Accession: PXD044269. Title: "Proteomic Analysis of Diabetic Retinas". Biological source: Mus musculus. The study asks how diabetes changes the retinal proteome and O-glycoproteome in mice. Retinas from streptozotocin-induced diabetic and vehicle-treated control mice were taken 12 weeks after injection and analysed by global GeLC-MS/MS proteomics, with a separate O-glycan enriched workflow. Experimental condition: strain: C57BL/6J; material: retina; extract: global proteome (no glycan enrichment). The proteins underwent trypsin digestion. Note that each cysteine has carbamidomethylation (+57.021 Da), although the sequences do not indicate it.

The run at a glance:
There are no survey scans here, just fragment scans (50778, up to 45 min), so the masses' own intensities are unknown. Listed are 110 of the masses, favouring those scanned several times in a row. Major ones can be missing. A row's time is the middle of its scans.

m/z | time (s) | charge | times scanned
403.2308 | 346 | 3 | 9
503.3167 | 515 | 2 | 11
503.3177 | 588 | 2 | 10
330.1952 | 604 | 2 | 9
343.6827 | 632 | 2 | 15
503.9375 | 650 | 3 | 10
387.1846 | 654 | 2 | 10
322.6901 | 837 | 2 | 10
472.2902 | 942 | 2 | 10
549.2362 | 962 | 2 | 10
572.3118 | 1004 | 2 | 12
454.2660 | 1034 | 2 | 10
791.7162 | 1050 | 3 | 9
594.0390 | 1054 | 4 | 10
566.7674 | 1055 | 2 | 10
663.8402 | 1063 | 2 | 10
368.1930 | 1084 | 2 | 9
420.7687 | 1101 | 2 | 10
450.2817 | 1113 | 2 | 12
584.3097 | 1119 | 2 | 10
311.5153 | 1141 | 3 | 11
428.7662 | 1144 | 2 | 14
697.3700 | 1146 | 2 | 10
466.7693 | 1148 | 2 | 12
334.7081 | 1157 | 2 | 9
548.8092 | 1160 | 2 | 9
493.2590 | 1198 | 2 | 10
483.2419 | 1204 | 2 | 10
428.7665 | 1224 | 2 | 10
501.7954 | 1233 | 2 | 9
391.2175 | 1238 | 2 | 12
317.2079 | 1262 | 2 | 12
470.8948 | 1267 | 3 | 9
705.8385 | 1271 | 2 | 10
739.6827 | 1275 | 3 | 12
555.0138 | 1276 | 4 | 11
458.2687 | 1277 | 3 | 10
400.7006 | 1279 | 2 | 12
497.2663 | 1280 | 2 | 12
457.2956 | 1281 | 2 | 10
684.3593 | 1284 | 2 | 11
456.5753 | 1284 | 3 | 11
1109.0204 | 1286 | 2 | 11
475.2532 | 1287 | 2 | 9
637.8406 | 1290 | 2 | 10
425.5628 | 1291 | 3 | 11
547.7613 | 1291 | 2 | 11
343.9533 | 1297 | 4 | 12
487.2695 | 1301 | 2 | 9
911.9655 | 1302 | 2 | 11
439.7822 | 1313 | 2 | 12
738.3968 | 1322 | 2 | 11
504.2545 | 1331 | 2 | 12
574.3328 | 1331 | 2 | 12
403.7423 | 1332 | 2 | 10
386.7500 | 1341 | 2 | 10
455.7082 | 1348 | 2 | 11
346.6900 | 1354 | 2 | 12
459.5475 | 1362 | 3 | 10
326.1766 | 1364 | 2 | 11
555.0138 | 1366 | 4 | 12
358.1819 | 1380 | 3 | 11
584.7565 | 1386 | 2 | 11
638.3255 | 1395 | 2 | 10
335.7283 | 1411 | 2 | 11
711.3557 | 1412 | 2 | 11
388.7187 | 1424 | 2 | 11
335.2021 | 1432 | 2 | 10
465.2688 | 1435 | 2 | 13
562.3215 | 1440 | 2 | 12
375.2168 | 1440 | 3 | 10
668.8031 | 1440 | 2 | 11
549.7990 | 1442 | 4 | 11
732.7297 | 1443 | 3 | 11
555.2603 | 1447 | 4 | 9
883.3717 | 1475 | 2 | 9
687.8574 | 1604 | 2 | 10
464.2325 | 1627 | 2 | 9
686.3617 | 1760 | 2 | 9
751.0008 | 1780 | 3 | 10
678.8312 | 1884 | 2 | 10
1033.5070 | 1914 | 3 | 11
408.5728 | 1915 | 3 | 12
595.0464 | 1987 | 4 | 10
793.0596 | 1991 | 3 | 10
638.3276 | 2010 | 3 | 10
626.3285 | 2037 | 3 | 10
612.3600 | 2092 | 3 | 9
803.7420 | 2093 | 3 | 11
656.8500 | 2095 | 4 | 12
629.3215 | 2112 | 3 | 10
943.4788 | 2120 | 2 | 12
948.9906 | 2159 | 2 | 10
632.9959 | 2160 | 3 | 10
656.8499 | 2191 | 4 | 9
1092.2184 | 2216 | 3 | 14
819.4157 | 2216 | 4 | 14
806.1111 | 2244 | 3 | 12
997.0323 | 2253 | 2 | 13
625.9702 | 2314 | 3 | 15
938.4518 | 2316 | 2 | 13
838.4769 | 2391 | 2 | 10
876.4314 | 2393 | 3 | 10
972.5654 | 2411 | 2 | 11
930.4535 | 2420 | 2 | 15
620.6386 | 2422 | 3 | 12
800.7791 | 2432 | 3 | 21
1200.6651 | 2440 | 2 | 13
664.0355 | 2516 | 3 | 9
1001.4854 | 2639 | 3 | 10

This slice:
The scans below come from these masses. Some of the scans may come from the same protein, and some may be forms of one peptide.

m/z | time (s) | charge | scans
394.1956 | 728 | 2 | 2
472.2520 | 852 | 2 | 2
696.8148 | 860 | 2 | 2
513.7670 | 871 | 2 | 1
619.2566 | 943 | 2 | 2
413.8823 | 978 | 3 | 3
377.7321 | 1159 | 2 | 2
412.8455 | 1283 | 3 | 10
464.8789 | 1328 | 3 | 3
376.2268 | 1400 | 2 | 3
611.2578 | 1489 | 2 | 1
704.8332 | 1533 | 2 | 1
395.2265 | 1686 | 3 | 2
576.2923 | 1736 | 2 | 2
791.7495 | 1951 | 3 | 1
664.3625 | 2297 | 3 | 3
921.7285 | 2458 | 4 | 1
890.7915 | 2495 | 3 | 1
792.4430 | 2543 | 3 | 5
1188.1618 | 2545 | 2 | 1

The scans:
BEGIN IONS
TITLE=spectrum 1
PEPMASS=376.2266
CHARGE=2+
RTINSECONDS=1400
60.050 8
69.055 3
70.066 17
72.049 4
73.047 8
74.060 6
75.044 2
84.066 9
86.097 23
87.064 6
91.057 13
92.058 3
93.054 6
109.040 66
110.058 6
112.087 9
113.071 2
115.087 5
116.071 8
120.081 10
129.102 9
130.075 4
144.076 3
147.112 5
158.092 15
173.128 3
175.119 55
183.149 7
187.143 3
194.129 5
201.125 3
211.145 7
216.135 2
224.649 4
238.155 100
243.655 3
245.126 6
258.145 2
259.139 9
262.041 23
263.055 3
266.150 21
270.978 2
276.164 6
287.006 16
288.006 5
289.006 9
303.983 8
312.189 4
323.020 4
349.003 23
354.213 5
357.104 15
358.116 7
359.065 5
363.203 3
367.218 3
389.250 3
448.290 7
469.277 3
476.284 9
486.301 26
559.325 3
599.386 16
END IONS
Call: LPPAPTR
Conf.: likely, 75%
Other possibilities: nothing close
Protein: Katanin-interacting protein (Katnip, Q8C753), if the peptide is right
Fragment assignments: 175.119: y1, 86.097: imm(L/I), 266.150: internal PPA, 70.066: imm(P), 158.092: y1-NH3, 476.284: b5, 112.087: imm(R-NH3), 259.139: y2-NH3, 183.149: a2, 448.290: a5, 211.145: b2, 74.060: imm(T), 276.164: y2, 363.203: internal PPAP, 367.218: p-H2O(2+), 559.325: b6-H2O

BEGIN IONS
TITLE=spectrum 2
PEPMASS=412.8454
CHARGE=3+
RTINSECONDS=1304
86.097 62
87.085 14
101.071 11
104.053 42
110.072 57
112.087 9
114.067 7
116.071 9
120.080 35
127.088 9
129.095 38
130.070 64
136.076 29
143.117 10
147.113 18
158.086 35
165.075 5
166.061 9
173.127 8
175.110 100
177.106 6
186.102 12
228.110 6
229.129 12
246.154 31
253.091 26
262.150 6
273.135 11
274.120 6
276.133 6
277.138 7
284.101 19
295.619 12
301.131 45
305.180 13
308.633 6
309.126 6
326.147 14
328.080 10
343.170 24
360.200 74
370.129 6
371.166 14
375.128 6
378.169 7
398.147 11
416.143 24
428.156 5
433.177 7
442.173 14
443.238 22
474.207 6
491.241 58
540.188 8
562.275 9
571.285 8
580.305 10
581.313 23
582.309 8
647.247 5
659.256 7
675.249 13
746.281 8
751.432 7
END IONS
Call: YHDW[+15.9949]GAMNAR
Conf.: very likely, 90%
Other possibilities: YHDWGAM[+15.9949]NAR [long shot, 10%]
Protein: Gamma-crystallin D (Crygd, P04342) (or a close relative)
Fragment assignments for the first candidate: 360.200: y3, 491.241: y4, 110.072: imm(H), 301.131: b2, 104.053: imm(M), 246.154: y2, 136.076: imm(Y), 343.170: y3-NH3, 675.249: b5, 229.129: y2-NH3, 273.135: a2, 398.147: b3-H2O, 112.087: imm(R-NH3), 562.275: y5, 746.281: b6, 375.128: internal DW[+15.9949]G, 474.207: y4-NH3

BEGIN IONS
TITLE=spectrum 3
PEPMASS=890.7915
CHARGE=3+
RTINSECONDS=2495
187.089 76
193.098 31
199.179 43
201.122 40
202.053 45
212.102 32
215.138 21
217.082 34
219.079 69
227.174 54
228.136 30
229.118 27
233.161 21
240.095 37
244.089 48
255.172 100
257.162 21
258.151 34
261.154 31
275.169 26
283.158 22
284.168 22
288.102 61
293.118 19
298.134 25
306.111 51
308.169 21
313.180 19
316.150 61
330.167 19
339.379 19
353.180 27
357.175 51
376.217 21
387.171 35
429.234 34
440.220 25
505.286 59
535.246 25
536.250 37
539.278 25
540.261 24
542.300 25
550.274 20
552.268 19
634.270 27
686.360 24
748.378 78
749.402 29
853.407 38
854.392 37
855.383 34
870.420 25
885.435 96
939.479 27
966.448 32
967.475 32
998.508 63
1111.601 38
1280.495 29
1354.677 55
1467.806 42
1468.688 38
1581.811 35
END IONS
Call: AM[+15.9949]SVEQLTDVLINEILHGADGTSIK
Conf.: very likely, 90%
Other possibilities: nothing close
Protein: N-acetyltaurine hydrolase (Pter, Q60866)
Fragment assignments: 885.435: y9, 748.378: y8, 219.079: b2, 998.508: y10, 316.150: internal SVE, 288.102: b3-H2O, 505.286: y5, 1354.677: y13, 306.111: b3, 357.175: internal VEQ, 244.089: internal GAD, 1467.806: y14, 1111.601: y11, 387.171: b4-H2O, 429.234: internal LTDV, 939.479: y18-H2O(2+), 308.169: internal LHG

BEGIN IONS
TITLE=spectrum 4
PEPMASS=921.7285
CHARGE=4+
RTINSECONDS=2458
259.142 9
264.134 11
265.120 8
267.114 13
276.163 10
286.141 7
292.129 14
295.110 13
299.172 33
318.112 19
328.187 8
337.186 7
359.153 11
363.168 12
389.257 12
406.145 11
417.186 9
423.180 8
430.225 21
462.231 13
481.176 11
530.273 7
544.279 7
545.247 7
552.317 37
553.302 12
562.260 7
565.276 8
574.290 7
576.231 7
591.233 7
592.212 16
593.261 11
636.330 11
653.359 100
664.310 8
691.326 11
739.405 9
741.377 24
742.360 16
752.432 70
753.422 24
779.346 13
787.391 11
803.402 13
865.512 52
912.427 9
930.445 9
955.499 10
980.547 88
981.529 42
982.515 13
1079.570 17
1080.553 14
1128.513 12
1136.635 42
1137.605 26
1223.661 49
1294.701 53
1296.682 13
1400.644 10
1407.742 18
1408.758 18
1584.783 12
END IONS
Call: VAQYMADVLEDSKDKVQENLLASGVDLVTYITR
Conf.: very likely, 90%
Other possibilities: nothing close
Protein: V-type proton ATPase subunit C 1 (Atp6v1c1, Q9Z1G3)
Fragment assignments: 653.359: y5, 980.547: y8, 752.432: y6, 1294.701: y12, 865.512: y7, 1223.661: y11, 1136.635: y10, 552.317: y4, 299.172: b3, 318.112: internal MAD, 292.129: internal QY, 267.114: internal YM-CO, 295.110: internal YM, 779.346: b7, 462.231: b4, 363.168: internal AQY, 389.257: y3, 636.330: y5-NH3, 264.134: internal QY-CO, 481.176: internal YMAD, 276.163: y2, 259.142: y2-NH3, 664.310: b6, 328.187: internal DVL, 265.120: internal TY, 565.276: b15(3+), 286.141: internal ADV

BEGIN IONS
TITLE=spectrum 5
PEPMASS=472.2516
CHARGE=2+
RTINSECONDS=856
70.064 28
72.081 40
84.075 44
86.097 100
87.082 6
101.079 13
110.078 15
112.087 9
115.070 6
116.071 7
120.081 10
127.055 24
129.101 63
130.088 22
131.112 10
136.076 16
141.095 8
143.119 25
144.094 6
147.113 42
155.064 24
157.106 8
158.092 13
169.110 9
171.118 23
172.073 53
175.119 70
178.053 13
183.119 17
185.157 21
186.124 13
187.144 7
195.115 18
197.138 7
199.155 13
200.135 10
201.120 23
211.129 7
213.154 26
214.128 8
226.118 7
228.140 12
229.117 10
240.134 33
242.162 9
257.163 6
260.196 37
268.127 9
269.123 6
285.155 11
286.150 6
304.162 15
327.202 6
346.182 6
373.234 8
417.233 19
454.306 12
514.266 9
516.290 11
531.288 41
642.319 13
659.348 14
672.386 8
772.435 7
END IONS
Call: GNLQNLER
Conf.: near certain, 98%
Other possibilities: nothing close
Protein: V-type proton ATPase subunit C 1 (Atp6v1c1, Q9Z1G3)
Fragment assignments: 86.097: imm(L/I), 175.119: y1, 172.073: b2, 531.288: y4, 304.162: y2, 659.348: y5, 642.319: y5-NH3, 158.092: y1-NH3, 285.155: b3, 514.266: y4-NH3, 112.087: imm(R-NH3), 268.127: b3-NH3, 772.435: y6, 286.150: y2-H2O, 257.163: a3

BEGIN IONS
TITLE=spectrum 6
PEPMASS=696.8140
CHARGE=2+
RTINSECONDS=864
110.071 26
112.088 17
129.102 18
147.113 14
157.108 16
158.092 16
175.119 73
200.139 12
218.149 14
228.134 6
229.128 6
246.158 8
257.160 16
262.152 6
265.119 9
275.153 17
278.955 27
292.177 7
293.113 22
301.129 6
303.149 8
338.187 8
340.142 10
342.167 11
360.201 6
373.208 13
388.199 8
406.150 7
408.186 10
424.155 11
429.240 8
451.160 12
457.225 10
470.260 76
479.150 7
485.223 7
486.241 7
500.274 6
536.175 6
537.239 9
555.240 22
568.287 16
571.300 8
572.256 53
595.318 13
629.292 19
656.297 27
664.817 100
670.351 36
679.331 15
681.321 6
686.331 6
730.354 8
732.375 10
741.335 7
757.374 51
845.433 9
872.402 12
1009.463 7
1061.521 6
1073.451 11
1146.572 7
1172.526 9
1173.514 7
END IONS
Relative to scan 2, this peptide measures about 156.10 Da heavier. Recurring here: scan 2's y2 and y3. Moved by the same mass: that scan's b2 to 457.225 (b3 here).
Call: RYHDWGAM[+15.9949]NAR
Conf.: near certain, 99%
Other possibilities: nothing close
Protein: Gamma-crystallin D (Crygd, P04342) (or a close relative)
Fragment assignments: 664.817: p-CH4SO(2+), 175.119: y1, 572.256: b4, 757.374: y7-CH4SO, 110.071: imm(H), 555.240: b4-NH3, 112.088: imm(R-NH3), 157.108: y1-H2O, 158.092: y1-NH3, 872.402: y8-CH4SO, 1073.451: y9, 408.186: b6(2+), 457.225: b3, 537.239: y9(2+), 1172.526: y10-CH4SO, 303.149: b2-NH3, 246.158: y2, 571.300: y6-CH4SO, 429.240: a3, 292.177: a2, 1009.463: y9-CH4SO, 360.201: y3, 229.128: y2-NH3

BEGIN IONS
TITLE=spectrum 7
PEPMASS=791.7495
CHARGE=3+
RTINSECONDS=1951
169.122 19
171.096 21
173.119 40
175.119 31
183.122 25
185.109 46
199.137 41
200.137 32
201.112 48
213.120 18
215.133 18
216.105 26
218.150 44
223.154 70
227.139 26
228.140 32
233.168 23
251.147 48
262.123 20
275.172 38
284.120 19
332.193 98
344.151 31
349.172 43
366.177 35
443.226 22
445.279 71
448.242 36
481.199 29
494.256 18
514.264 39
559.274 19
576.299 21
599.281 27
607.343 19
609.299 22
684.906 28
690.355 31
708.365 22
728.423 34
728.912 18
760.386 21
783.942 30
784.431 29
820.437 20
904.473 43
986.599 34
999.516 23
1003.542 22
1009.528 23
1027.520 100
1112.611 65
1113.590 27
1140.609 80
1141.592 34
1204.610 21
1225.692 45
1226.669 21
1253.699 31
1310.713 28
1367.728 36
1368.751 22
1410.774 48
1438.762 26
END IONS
Call: HIDDKVFLTTAEVISQQVSDK
Conf.: near certain, 99%
Other possibilities: nothing close
Protein: NADP-dependent malic enzyme (Me1, P06801)
Fragment assignments: 223.154: a2, 349.172: y3, 904.473: y8, 448.242: y4, 366.177: b3, 690.355: b6-H2O, 481.199: b4, 708.365: b6, 609.299: b5, 443.226: internal SQQV, 1003.542: y9, 576.299: y5, 559.274: y5-NH3

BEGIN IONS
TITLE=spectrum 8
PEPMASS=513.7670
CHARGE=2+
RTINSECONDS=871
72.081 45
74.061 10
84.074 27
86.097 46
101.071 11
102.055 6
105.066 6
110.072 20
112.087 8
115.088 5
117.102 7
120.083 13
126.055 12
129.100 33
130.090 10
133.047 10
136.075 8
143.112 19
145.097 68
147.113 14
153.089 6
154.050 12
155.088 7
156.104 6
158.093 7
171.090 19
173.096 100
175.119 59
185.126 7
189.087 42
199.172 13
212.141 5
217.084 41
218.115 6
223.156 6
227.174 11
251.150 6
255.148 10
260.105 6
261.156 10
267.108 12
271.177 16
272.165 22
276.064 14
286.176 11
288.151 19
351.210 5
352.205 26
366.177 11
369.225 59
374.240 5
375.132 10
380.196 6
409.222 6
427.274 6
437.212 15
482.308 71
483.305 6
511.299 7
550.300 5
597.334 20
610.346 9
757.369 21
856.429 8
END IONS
Call: no confident match

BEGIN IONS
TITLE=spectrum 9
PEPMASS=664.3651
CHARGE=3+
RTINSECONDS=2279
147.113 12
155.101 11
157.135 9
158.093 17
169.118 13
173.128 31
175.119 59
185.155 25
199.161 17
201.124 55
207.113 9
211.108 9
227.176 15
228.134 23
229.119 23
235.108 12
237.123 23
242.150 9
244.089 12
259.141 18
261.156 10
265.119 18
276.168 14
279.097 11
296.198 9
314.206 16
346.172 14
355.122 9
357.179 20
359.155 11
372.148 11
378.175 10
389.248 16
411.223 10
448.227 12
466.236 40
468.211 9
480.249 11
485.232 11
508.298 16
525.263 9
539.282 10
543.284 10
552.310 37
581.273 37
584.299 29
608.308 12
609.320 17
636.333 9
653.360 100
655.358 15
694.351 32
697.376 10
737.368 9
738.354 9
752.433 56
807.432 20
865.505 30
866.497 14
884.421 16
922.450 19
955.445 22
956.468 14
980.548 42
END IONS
Relative to scan 4, the neutral mass is about 1692.81 Da lighter. Recurring here: scan 4's y2, y3, y4, y5, y6, y7 and y8.
Call: VQENLLASGVDLVTYITR
Conf.: near certain, 99%
Other possibilities: nothing close
Protein: V-type proton ATPase subunit C 1 (Atp6v1c1, Q9Z1G3)
Fragment assignments: 653.360: y5, 175.119: y1, 752.433: y6, 980.548: y8, 552.310: y4, 865.505: y7, 584.299: b5, 228.134: b2, 357.179: b3, 259.141: y2-NH3, 158.093: y1-NH3, 314.206: internal LVT, 389.248: y3, 276.168: y2, 359.155: internal SGVD, 372.148: internal QEN, 485.232: internal QENL, 697.376: b6, 296.198: internal LVT-H2O, 211.108: b2-NH3, 636.333: y5-NH3

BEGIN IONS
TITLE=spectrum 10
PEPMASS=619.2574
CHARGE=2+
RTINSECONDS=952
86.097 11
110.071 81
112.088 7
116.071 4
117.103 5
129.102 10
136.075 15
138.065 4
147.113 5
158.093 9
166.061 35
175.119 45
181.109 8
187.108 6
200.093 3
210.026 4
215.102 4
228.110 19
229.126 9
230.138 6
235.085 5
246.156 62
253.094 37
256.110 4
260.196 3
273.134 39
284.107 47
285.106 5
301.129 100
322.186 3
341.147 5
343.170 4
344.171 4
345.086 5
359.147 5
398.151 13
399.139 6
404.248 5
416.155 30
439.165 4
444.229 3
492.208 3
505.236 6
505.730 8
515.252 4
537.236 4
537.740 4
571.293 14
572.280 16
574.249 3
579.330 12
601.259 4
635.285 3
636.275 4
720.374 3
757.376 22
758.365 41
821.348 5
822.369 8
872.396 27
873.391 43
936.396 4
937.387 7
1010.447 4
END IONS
Call: YHDWGAM[+15.9949]N[+0.9840]AR
Conf.: near certain, 98%
Other possibilities: nothing close
Protein: Gamma-crystallin D (Crygd, P04342) (or a close relative)
Fragment assignments: 301.129: b2, 110.071: imm(H), 246.156: y2, 175.119: y1, 273.134: a2, 253.094: internal HD, 416.155: b3, 572.280: y6-CH4SO, 136.075: imm(Y), 158.093: y1-NH3, 229.126: y2-NH3, 112.088: imm(R-NH3), 937.387: y8, 343.170: y3-H2O, 1010.447: y9-CH4SO, 636.275: y6, 439.165: b7(2+)

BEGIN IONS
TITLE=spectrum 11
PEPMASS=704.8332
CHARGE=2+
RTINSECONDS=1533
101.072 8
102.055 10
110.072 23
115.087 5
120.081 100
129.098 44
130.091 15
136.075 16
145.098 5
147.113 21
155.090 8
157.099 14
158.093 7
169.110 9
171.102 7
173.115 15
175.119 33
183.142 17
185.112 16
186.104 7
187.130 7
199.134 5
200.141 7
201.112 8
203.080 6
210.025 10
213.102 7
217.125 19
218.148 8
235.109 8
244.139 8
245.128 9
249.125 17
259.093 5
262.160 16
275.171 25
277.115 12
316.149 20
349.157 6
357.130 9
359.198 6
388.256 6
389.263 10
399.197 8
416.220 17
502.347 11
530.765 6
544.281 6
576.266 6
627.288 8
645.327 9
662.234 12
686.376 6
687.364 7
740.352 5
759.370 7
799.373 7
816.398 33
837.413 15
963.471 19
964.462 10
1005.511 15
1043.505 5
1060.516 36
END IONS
Call: GGFSPFGNTQGPSR
Conf.: near certain, 99%
Other possibilities: nothing close
Protein: Rab3 GTPase-activating protein non-catalytic subunit (Rab3gap2, Q8BMG7)
Fragment assignments: 120.081: imm(F), 1060.516: y10, 175.119: y1, 816.398: y8, 963.471: y9, 416.220: y4, 645.327: y6, 245.128: y2-NH3, 244.139: y2-H2O, 399.197: y4-NH3, 101.072: imm(Q), 759.370: y7, 799.373: y8-NH3, 158.093: y1-NH3, 349.157: b4, 359.198: y3, 544.281: y5, 530.765: y10(2+), 1043.505: y10-NH3

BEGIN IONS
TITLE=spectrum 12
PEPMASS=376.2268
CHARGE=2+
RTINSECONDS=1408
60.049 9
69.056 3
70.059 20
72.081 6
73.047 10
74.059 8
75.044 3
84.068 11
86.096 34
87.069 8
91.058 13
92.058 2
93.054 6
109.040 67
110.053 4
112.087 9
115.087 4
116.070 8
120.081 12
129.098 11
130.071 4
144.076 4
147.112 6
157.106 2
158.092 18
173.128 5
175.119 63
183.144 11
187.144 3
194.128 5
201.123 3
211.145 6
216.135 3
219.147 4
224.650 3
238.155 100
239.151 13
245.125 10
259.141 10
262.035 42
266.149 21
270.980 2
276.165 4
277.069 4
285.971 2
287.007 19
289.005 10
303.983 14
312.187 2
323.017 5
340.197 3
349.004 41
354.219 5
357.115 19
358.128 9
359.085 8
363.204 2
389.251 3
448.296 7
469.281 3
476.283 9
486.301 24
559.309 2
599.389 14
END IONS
Call: LPPAPTR
Conf.: likely, 75%
Other possibilities: nothing close
Protein: Katanin-interacting protein (Katnip, Q8C753), if the peptide is right
Fragment assignments: 175.119: y1, 86.096: imm(L/I), 158.092: y1-NH3, 259.141: y2-NH3, 476.283: b5, 112.087: imm(R-NH3), 74.059: imm(T), 211.145: b2, 276.165: y2

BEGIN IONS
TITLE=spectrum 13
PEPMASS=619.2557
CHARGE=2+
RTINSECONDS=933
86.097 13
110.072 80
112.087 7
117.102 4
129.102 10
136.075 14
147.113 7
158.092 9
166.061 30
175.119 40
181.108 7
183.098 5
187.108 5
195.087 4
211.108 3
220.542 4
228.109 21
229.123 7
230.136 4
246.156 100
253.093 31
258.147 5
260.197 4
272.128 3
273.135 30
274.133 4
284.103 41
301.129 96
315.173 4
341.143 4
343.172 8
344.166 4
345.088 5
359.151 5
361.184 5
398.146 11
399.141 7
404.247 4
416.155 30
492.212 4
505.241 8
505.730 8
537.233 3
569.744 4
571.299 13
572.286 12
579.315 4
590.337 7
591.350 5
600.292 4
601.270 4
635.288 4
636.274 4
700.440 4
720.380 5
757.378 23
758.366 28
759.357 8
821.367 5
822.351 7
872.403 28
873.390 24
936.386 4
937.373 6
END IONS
Same precursor as scan 10 and at about the same time. The peaks in common include scan 10's b2, b3, y1, y2, y6 and y8.
Call: YHDWGAM[+15.9949]N[+0.9840]AR
Conf.: near certain, 99%
Other possibilities: nothing close
Protein: Gamma-crystallin D (Crygd, P04342) (or a close relative)
Fragment assignments: 246.156: y2, 301.129: b2, 110.072: imm(H), 175.119: y1, 253.093: internal HD, 416.155: b3, 273.135: a2, 136.075: imm(Y), 398.146: b3-H2O, 158.092: y1-NH3, 343.172: y3-H2O, 112.087: imm(R-NH3), 822.351: y7, 937.373: y8, 361.184: y3, 636.274: y6

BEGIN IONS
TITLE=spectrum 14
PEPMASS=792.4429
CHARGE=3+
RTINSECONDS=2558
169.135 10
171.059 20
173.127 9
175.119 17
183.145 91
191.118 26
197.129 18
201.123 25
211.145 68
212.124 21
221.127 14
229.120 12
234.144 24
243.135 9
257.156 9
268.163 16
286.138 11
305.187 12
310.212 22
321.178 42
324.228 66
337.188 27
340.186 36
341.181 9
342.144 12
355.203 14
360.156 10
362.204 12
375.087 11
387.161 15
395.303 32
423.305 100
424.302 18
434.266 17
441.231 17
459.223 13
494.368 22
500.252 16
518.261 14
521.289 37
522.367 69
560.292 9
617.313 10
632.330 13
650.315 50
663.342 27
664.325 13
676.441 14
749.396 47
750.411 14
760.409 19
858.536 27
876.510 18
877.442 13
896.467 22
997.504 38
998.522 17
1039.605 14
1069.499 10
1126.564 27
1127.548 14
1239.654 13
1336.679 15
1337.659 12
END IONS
Call: VPLLVPGLSYPLETFVESLSSK
Conf.: near certain, 99%
Other possibilities: nothing close
Protein: BBSome complex member BBS1 (Bbs1, Q3V3N7)
Fragment assignments: 423.305: b4, 522.367: b5, 324.228: internal PLL, 749.396: y7, 321.178: y3, 997.504: y9, 521.289: y5, 340.186: internal PLE, 395.303: a4, 858.536: b9-H2O, 1126.564: y10, 234.144: y2, 494.368: a5, 310.212: b3, 896.467: y8, 197.129: b2, 434.266: y4, 441.231: internal PLET, 268.163: internal PGL, 1336.679: y12, 676.441: b7, 1039.605: b10, 518.261: internal PGLSY, 632.330: y6-H2O, 1239.654: y11, 169.135: a2

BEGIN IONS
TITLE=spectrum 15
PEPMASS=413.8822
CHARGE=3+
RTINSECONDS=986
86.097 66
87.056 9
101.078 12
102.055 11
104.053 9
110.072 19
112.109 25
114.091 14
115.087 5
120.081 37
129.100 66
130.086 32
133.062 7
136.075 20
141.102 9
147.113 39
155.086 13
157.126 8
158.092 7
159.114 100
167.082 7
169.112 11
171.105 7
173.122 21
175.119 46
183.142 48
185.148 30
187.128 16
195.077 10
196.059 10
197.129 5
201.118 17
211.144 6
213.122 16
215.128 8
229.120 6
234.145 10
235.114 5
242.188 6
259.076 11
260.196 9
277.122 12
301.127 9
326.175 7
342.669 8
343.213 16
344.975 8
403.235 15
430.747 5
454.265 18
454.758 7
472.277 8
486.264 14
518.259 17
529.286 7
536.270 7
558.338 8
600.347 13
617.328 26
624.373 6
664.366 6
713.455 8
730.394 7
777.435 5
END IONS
Call: no peptide assigned

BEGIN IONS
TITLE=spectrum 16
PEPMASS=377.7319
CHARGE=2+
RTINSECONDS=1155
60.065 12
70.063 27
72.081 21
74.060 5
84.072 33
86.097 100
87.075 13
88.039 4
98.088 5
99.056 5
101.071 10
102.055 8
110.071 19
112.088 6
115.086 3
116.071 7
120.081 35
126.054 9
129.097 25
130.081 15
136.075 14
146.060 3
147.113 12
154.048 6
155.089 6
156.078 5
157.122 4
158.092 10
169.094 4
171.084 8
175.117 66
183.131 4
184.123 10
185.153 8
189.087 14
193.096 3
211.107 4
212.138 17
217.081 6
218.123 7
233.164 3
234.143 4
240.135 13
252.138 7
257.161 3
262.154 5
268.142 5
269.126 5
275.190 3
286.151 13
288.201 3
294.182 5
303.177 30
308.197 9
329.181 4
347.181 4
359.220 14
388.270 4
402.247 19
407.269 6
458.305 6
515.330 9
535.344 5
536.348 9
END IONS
Call: APALAGVR
Conf.: very likely, 95%
Other possibilities: nothing close
Protein: Heat shock protein 75 kDa, mitochondrial (Trap1, Q9CQN1)
Fragment assignments: 86.097: imm(L/I), 175.117: y1, 70.063: imm(P), 72.081: imm(V), 402.247: y4, 212.138: a3, 240.135: b3, 158.092: y1-NH3, 515.330: y5, 112.088: imm(R-NH3), 169.094: b2, 257.161: y2-NH3

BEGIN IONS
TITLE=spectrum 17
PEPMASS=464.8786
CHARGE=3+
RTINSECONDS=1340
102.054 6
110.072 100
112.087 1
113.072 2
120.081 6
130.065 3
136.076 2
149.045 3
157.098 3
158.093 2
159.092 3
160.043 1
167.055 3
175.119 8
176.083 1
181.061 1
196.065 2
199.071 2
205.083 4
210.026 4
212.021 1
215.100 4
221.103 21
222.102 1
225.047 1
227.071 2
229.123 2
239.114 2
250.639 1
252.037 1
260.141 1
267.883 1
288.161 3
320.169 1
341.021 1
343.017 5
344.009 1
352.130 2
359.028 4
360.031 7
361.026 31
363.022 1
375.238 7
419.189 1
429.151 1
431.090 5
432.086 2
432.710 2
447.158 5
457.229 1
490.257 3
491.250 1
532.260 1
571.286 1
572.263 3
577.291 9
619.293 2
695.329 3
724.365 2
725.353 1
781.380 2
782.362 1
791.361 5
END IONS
Same neutral mass as scan 6, in a different charge state, but 8 min later. Recurring here: scan 6's b3, b4 and y1.
Call: RYHDWGAM[+15.9949]NAR
Conf.: very likely, 90%
Other possibilities: nothing close
Protein: Gamma-crystallin D (Crygd, P04342) (or a close relative)
Fragment assignments: 110.072: imm(H), 175.119: y1, 159.092: imm(W), 572.263: b4, 136.076: imm(Y), 158.093: y1-NH3, 229.123: b3(2+), 457.229: b3, 320.169: b2, 112.087: imm(R-NH3)

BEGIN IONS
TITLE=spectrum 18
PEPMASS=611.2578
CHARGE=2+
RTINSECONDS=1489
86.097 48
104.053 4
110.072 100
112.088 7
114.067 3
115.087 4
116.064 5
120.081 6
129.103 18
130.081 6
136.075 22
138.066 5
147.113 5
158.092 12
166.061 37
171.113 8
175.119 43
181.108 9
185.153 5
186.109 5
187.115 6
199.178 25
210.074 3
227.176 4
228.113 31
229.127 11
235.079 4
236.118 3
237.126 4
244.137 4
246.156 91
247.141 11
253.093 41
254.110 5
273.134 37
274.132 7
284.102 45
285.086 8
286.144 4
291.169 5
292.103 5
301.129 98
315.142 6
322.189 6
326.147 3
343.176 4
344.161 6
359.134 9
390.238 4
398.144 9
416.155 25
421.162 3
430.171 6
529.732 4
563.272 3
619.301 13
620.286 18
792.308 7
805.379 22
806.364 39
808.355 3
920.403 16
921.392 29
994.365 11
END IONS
Compared with scan 13, the neutral mass is about 16.00 Da lighter. Recurring here: scan 13's b2, b3, y1 and y2. Moved by the same mass: scan 13's y6 to 620.286, y7 to 806.364, y8 to 921.392.
Call: YHDWGAMN[+0.9840]AR
Conf.: near certain, 98%
Other possibilities: nothing close
Protein: Gamma-crystallin D (Crygd, P04342) (or a close relative)
Fragment assignments: 110.072: imm(H), 301.129: b2, 246.156: y2, 175.119: y1, 253.093: internal HD, 806.364: y7, 273.134: a2, 921.392: y8, 416.155: b3, 136.075: imm(Y), 620.286: y6, 158.092: y1-NH3, 229.127: y2-NH3, 359.134: internal DWG, 398.144: b3-H2O, 112.088: imm(R-NH3), 430.171: internal DWGA, 344.161: y3-NH3, 104.053: imm(M), 343.176: y3-H2O, 529.732: y9(2+)

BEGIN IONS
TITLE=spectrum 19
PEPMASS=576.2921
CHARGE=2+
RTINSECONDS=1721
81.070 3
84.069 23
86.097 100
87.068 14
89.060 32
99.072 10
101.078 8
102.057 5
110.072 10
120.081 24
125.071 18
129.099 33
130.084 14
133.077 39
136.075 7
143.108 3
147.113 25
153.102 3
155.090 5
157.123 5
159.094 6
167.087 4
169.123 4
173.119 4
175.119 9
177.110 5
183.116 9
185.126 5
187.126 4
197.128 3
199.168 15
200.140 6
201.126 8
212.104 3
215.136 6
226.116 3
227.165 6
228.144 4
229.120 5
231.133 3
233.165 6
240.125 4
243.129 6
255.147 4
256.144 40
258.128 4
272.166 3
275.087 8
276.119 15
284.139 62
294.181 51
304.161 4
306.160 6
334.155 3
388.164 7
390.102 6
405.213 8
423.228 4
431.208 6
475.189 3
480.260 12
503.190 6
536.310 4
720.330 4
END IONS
Call: IDCNLLEFK
Conf.: near certain, 99%
Other possibilities: nothing close
Protein: V-type proton ATPase subunit C 1 (Atp6v1c1, Q9Z1G3)
Fragment assignments: 86.097: imm(L/I), 294.181: y2, 147.113: y1, 120.081: imm(F), 130.084: y1-NH3, 201.126: a2, 405.213: y3-H2O, 388.164: internal CNL, 503.190: b4, 229.120: b2, 536.310: y4, 423.228: y3

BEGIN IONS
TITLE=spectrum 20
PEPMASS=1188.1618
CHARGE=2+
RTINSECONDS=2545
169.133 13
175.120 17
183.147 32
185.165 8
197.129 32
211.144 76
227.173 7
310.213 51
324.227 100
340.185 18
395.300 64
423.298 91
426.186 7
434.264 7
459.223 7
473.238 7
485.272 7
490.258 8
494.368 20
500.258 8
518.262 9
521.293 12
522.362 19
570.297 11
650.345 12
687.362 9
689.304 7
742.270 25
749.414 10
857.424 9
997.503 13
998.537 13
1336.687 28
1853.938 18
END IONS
The same neutral mass as scan 14, in a different charge state and at about the same time. The peaks in common include scan 14's b3, b4, b5, y4, y5, y7, y9 and y12.
Call: VPLLVPGLSYPLETFVESLSSK
Conf.: very likely, 90%
Other possibilities: nothing close
Protein: BBSome complex member BBS1 (Bbs1, Q3V3N7)
Fragment assignments: 324.227: internal PLL, 423.298: b4, 395.300: a4, 310.213: b3, 197.129: b2, 1336.687: y12, 494.368: a5, 522.362: b5, 1853.938: y17, 340.185: internal PLE, 169.133: a2, 997.503: y9, 521.293: y5, 650.345: y6, 749.414: y7, 518.262: internal PGLSY, 434.264: y4

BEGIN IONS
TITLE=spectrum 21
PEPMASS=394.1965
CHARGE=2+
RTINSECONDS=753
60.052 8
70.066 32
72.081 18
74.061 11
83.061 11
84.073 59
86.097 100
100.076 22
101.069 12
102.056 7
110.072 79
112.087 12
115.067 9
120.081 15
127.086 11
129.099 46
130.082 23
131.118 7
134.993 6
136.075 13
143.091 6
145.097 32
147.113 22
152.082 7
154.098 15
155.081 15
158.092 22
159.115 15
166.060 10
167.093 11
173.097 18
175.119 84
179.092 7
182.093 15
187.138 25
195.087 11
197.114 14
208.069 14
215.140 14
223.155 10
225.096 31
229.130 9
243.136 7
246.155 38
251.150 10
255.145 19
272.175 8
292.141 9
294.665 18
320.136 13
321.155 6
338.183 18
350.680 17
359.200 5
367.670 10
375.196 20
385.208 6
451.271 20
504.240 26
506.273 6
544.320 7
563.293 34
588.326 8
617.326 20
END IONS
Call: SHGFSPR
Conf.: near certain, 99%
Other possibilities: nothing close
Protein: Tyrosine-protein phosphatase non-receptor type substrate 1 (Sirpa, P97797) (or a close relative)
Fragment assignments: 175.119: y1, 110.072: imm(H), 563.293: y5, 70.066: imm(P), 225.096: b2, 158.092: y1-NH3, 255.145: y2-NH3, 350.680: y6(2+), 120.081: imm(F), 112.087: imm(R-NH3), 272.175: y2, 506.273: y4, 359.200: y3

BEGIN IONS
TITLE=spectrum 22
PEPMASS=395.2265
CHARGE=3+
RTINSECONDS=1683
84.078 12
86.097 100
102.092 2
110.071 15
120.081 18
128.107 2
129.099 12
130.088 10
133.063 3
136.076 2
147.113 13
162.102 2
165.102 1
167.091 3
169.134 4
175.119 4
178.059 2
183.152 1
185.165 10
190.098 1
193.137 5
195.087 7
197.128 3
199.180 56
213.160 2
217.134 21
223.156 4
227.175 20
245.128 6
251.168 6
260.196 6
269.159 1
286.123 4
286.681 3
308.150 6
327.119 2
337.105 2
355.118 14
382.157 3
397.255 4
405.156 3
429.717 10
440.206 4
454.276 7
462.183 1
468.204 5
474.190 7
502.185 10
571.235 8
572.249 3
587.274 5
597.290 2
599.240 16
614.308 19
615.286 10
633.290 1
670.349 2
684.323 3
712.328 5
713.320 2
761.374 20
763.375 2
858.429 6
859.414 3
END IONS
Call: LIVPFCGHIK
Conf.: near certain, 99%
Other possibilities: nothing close
Protein: Galectin-related protein (Lgalsl, Q8VED9)
Fragment assignments: 86.097: imm(L/I), 199.180: a2, 217.134: internal PF-CO, 761.374: y6, 227.175: b2, 614.308: y5, 120.081: imm(F), 599.240: internal PFCGH, 110.071: imm(H), 355.118: internal CGH, 147.113: y1, 502.185: internal FCGH, 130.088: y1-NH3, 429.717: y7(2+), 185.165: internal IV-CO, 195.087: internal GH, 454.276: y4, 858.429: y7, 260.196: y2, 245.128: internal PF, 712.328: internal PFCGHI, 468.204: internal CGHI, 169.134: internal VP-CO, 397.255: y3, 167.091: internal GH-CO, 405.156: internal PFC, 197.128: internal VP, 213.160: internal IV, 462.183: internal PFCG

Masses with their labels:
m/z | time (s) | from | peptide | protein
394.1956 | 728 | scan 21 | SHGFSPR | Sirpa (or a close relative)
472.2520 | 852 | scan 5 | GNLQNLER | Atp6v1c1
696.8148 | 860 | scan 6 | RYHDWGAM[+15.9949]NAR | Crygd (or a close relative)
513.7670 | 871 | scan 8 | not assigned | -
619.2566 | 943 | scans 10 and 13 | YHDWGAM[+15.9949]N[+0.9840]AR | Crygd (or a close relative)
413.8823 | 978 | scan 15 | not assigned | -
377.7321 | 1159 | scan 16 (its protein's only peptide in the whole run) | APALAGVR | Trap1 (rests on one peptide)
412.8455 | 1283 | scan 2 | YHDW[+15.9949]GAMNAR (site uncertain) | Crygd (or a close relative)
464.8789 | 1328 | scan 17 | RYHDWGAM[+15.9949]NAR | Crygd (or a close relative)
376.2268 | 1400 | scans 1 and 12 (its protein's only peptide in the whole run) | LPPAPTR (uncertain) | Katnip, if the peptide is right (rests on one peptide)
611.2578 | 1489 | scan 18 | YHDWGAMN[+0.9840]AR | Crygd (or a close relative)
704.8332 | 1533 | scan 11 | GGFSPFGNTQGPSR | Rab3gap2
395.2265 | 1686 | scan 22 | LIVPFCGHIK | Lgalsl
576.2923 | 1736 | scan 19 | IDCNLLEFK | Atp6v1c1
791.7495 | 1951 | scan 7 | HIDDKVFLTTAEVISQQVSDK | Me1
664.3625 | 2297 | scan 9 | VQENLLASGVDLVTYITR | Atp6v1c1
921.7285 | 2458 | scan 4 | VAQYMADVLEDSKDKVQENLLASGVDLVTYITR | Atp6v1c1
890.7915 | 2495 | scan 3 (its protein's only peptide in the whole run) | AM[+15.9949]SVEQLTDVLINEILHGADGTSIK | Pter (rests on one peptide)
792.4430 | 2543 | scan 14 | VPLLVPGLSYPLETFVESLSSK | Bbs1
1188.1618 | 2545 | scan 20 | VPLLVPGLSYPLETFVESLSSK | Bbs1

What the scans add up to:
- Scans 2, 6, 10, 13, 17 and 18: 2 peptides of Gamma-crystallin D (Crygd, P04342). These scans cover residues 153-163 of its 174 residues. Each could also come from a close relative.
- Scans 4, 5, 9 and 19: 4 peptides of V-type proton ATPase subunit C 1 (Atp6v1c1, Q9Z1G3). These scans cover residues 72-104, 148-155 and 374-382 of its 382 residues.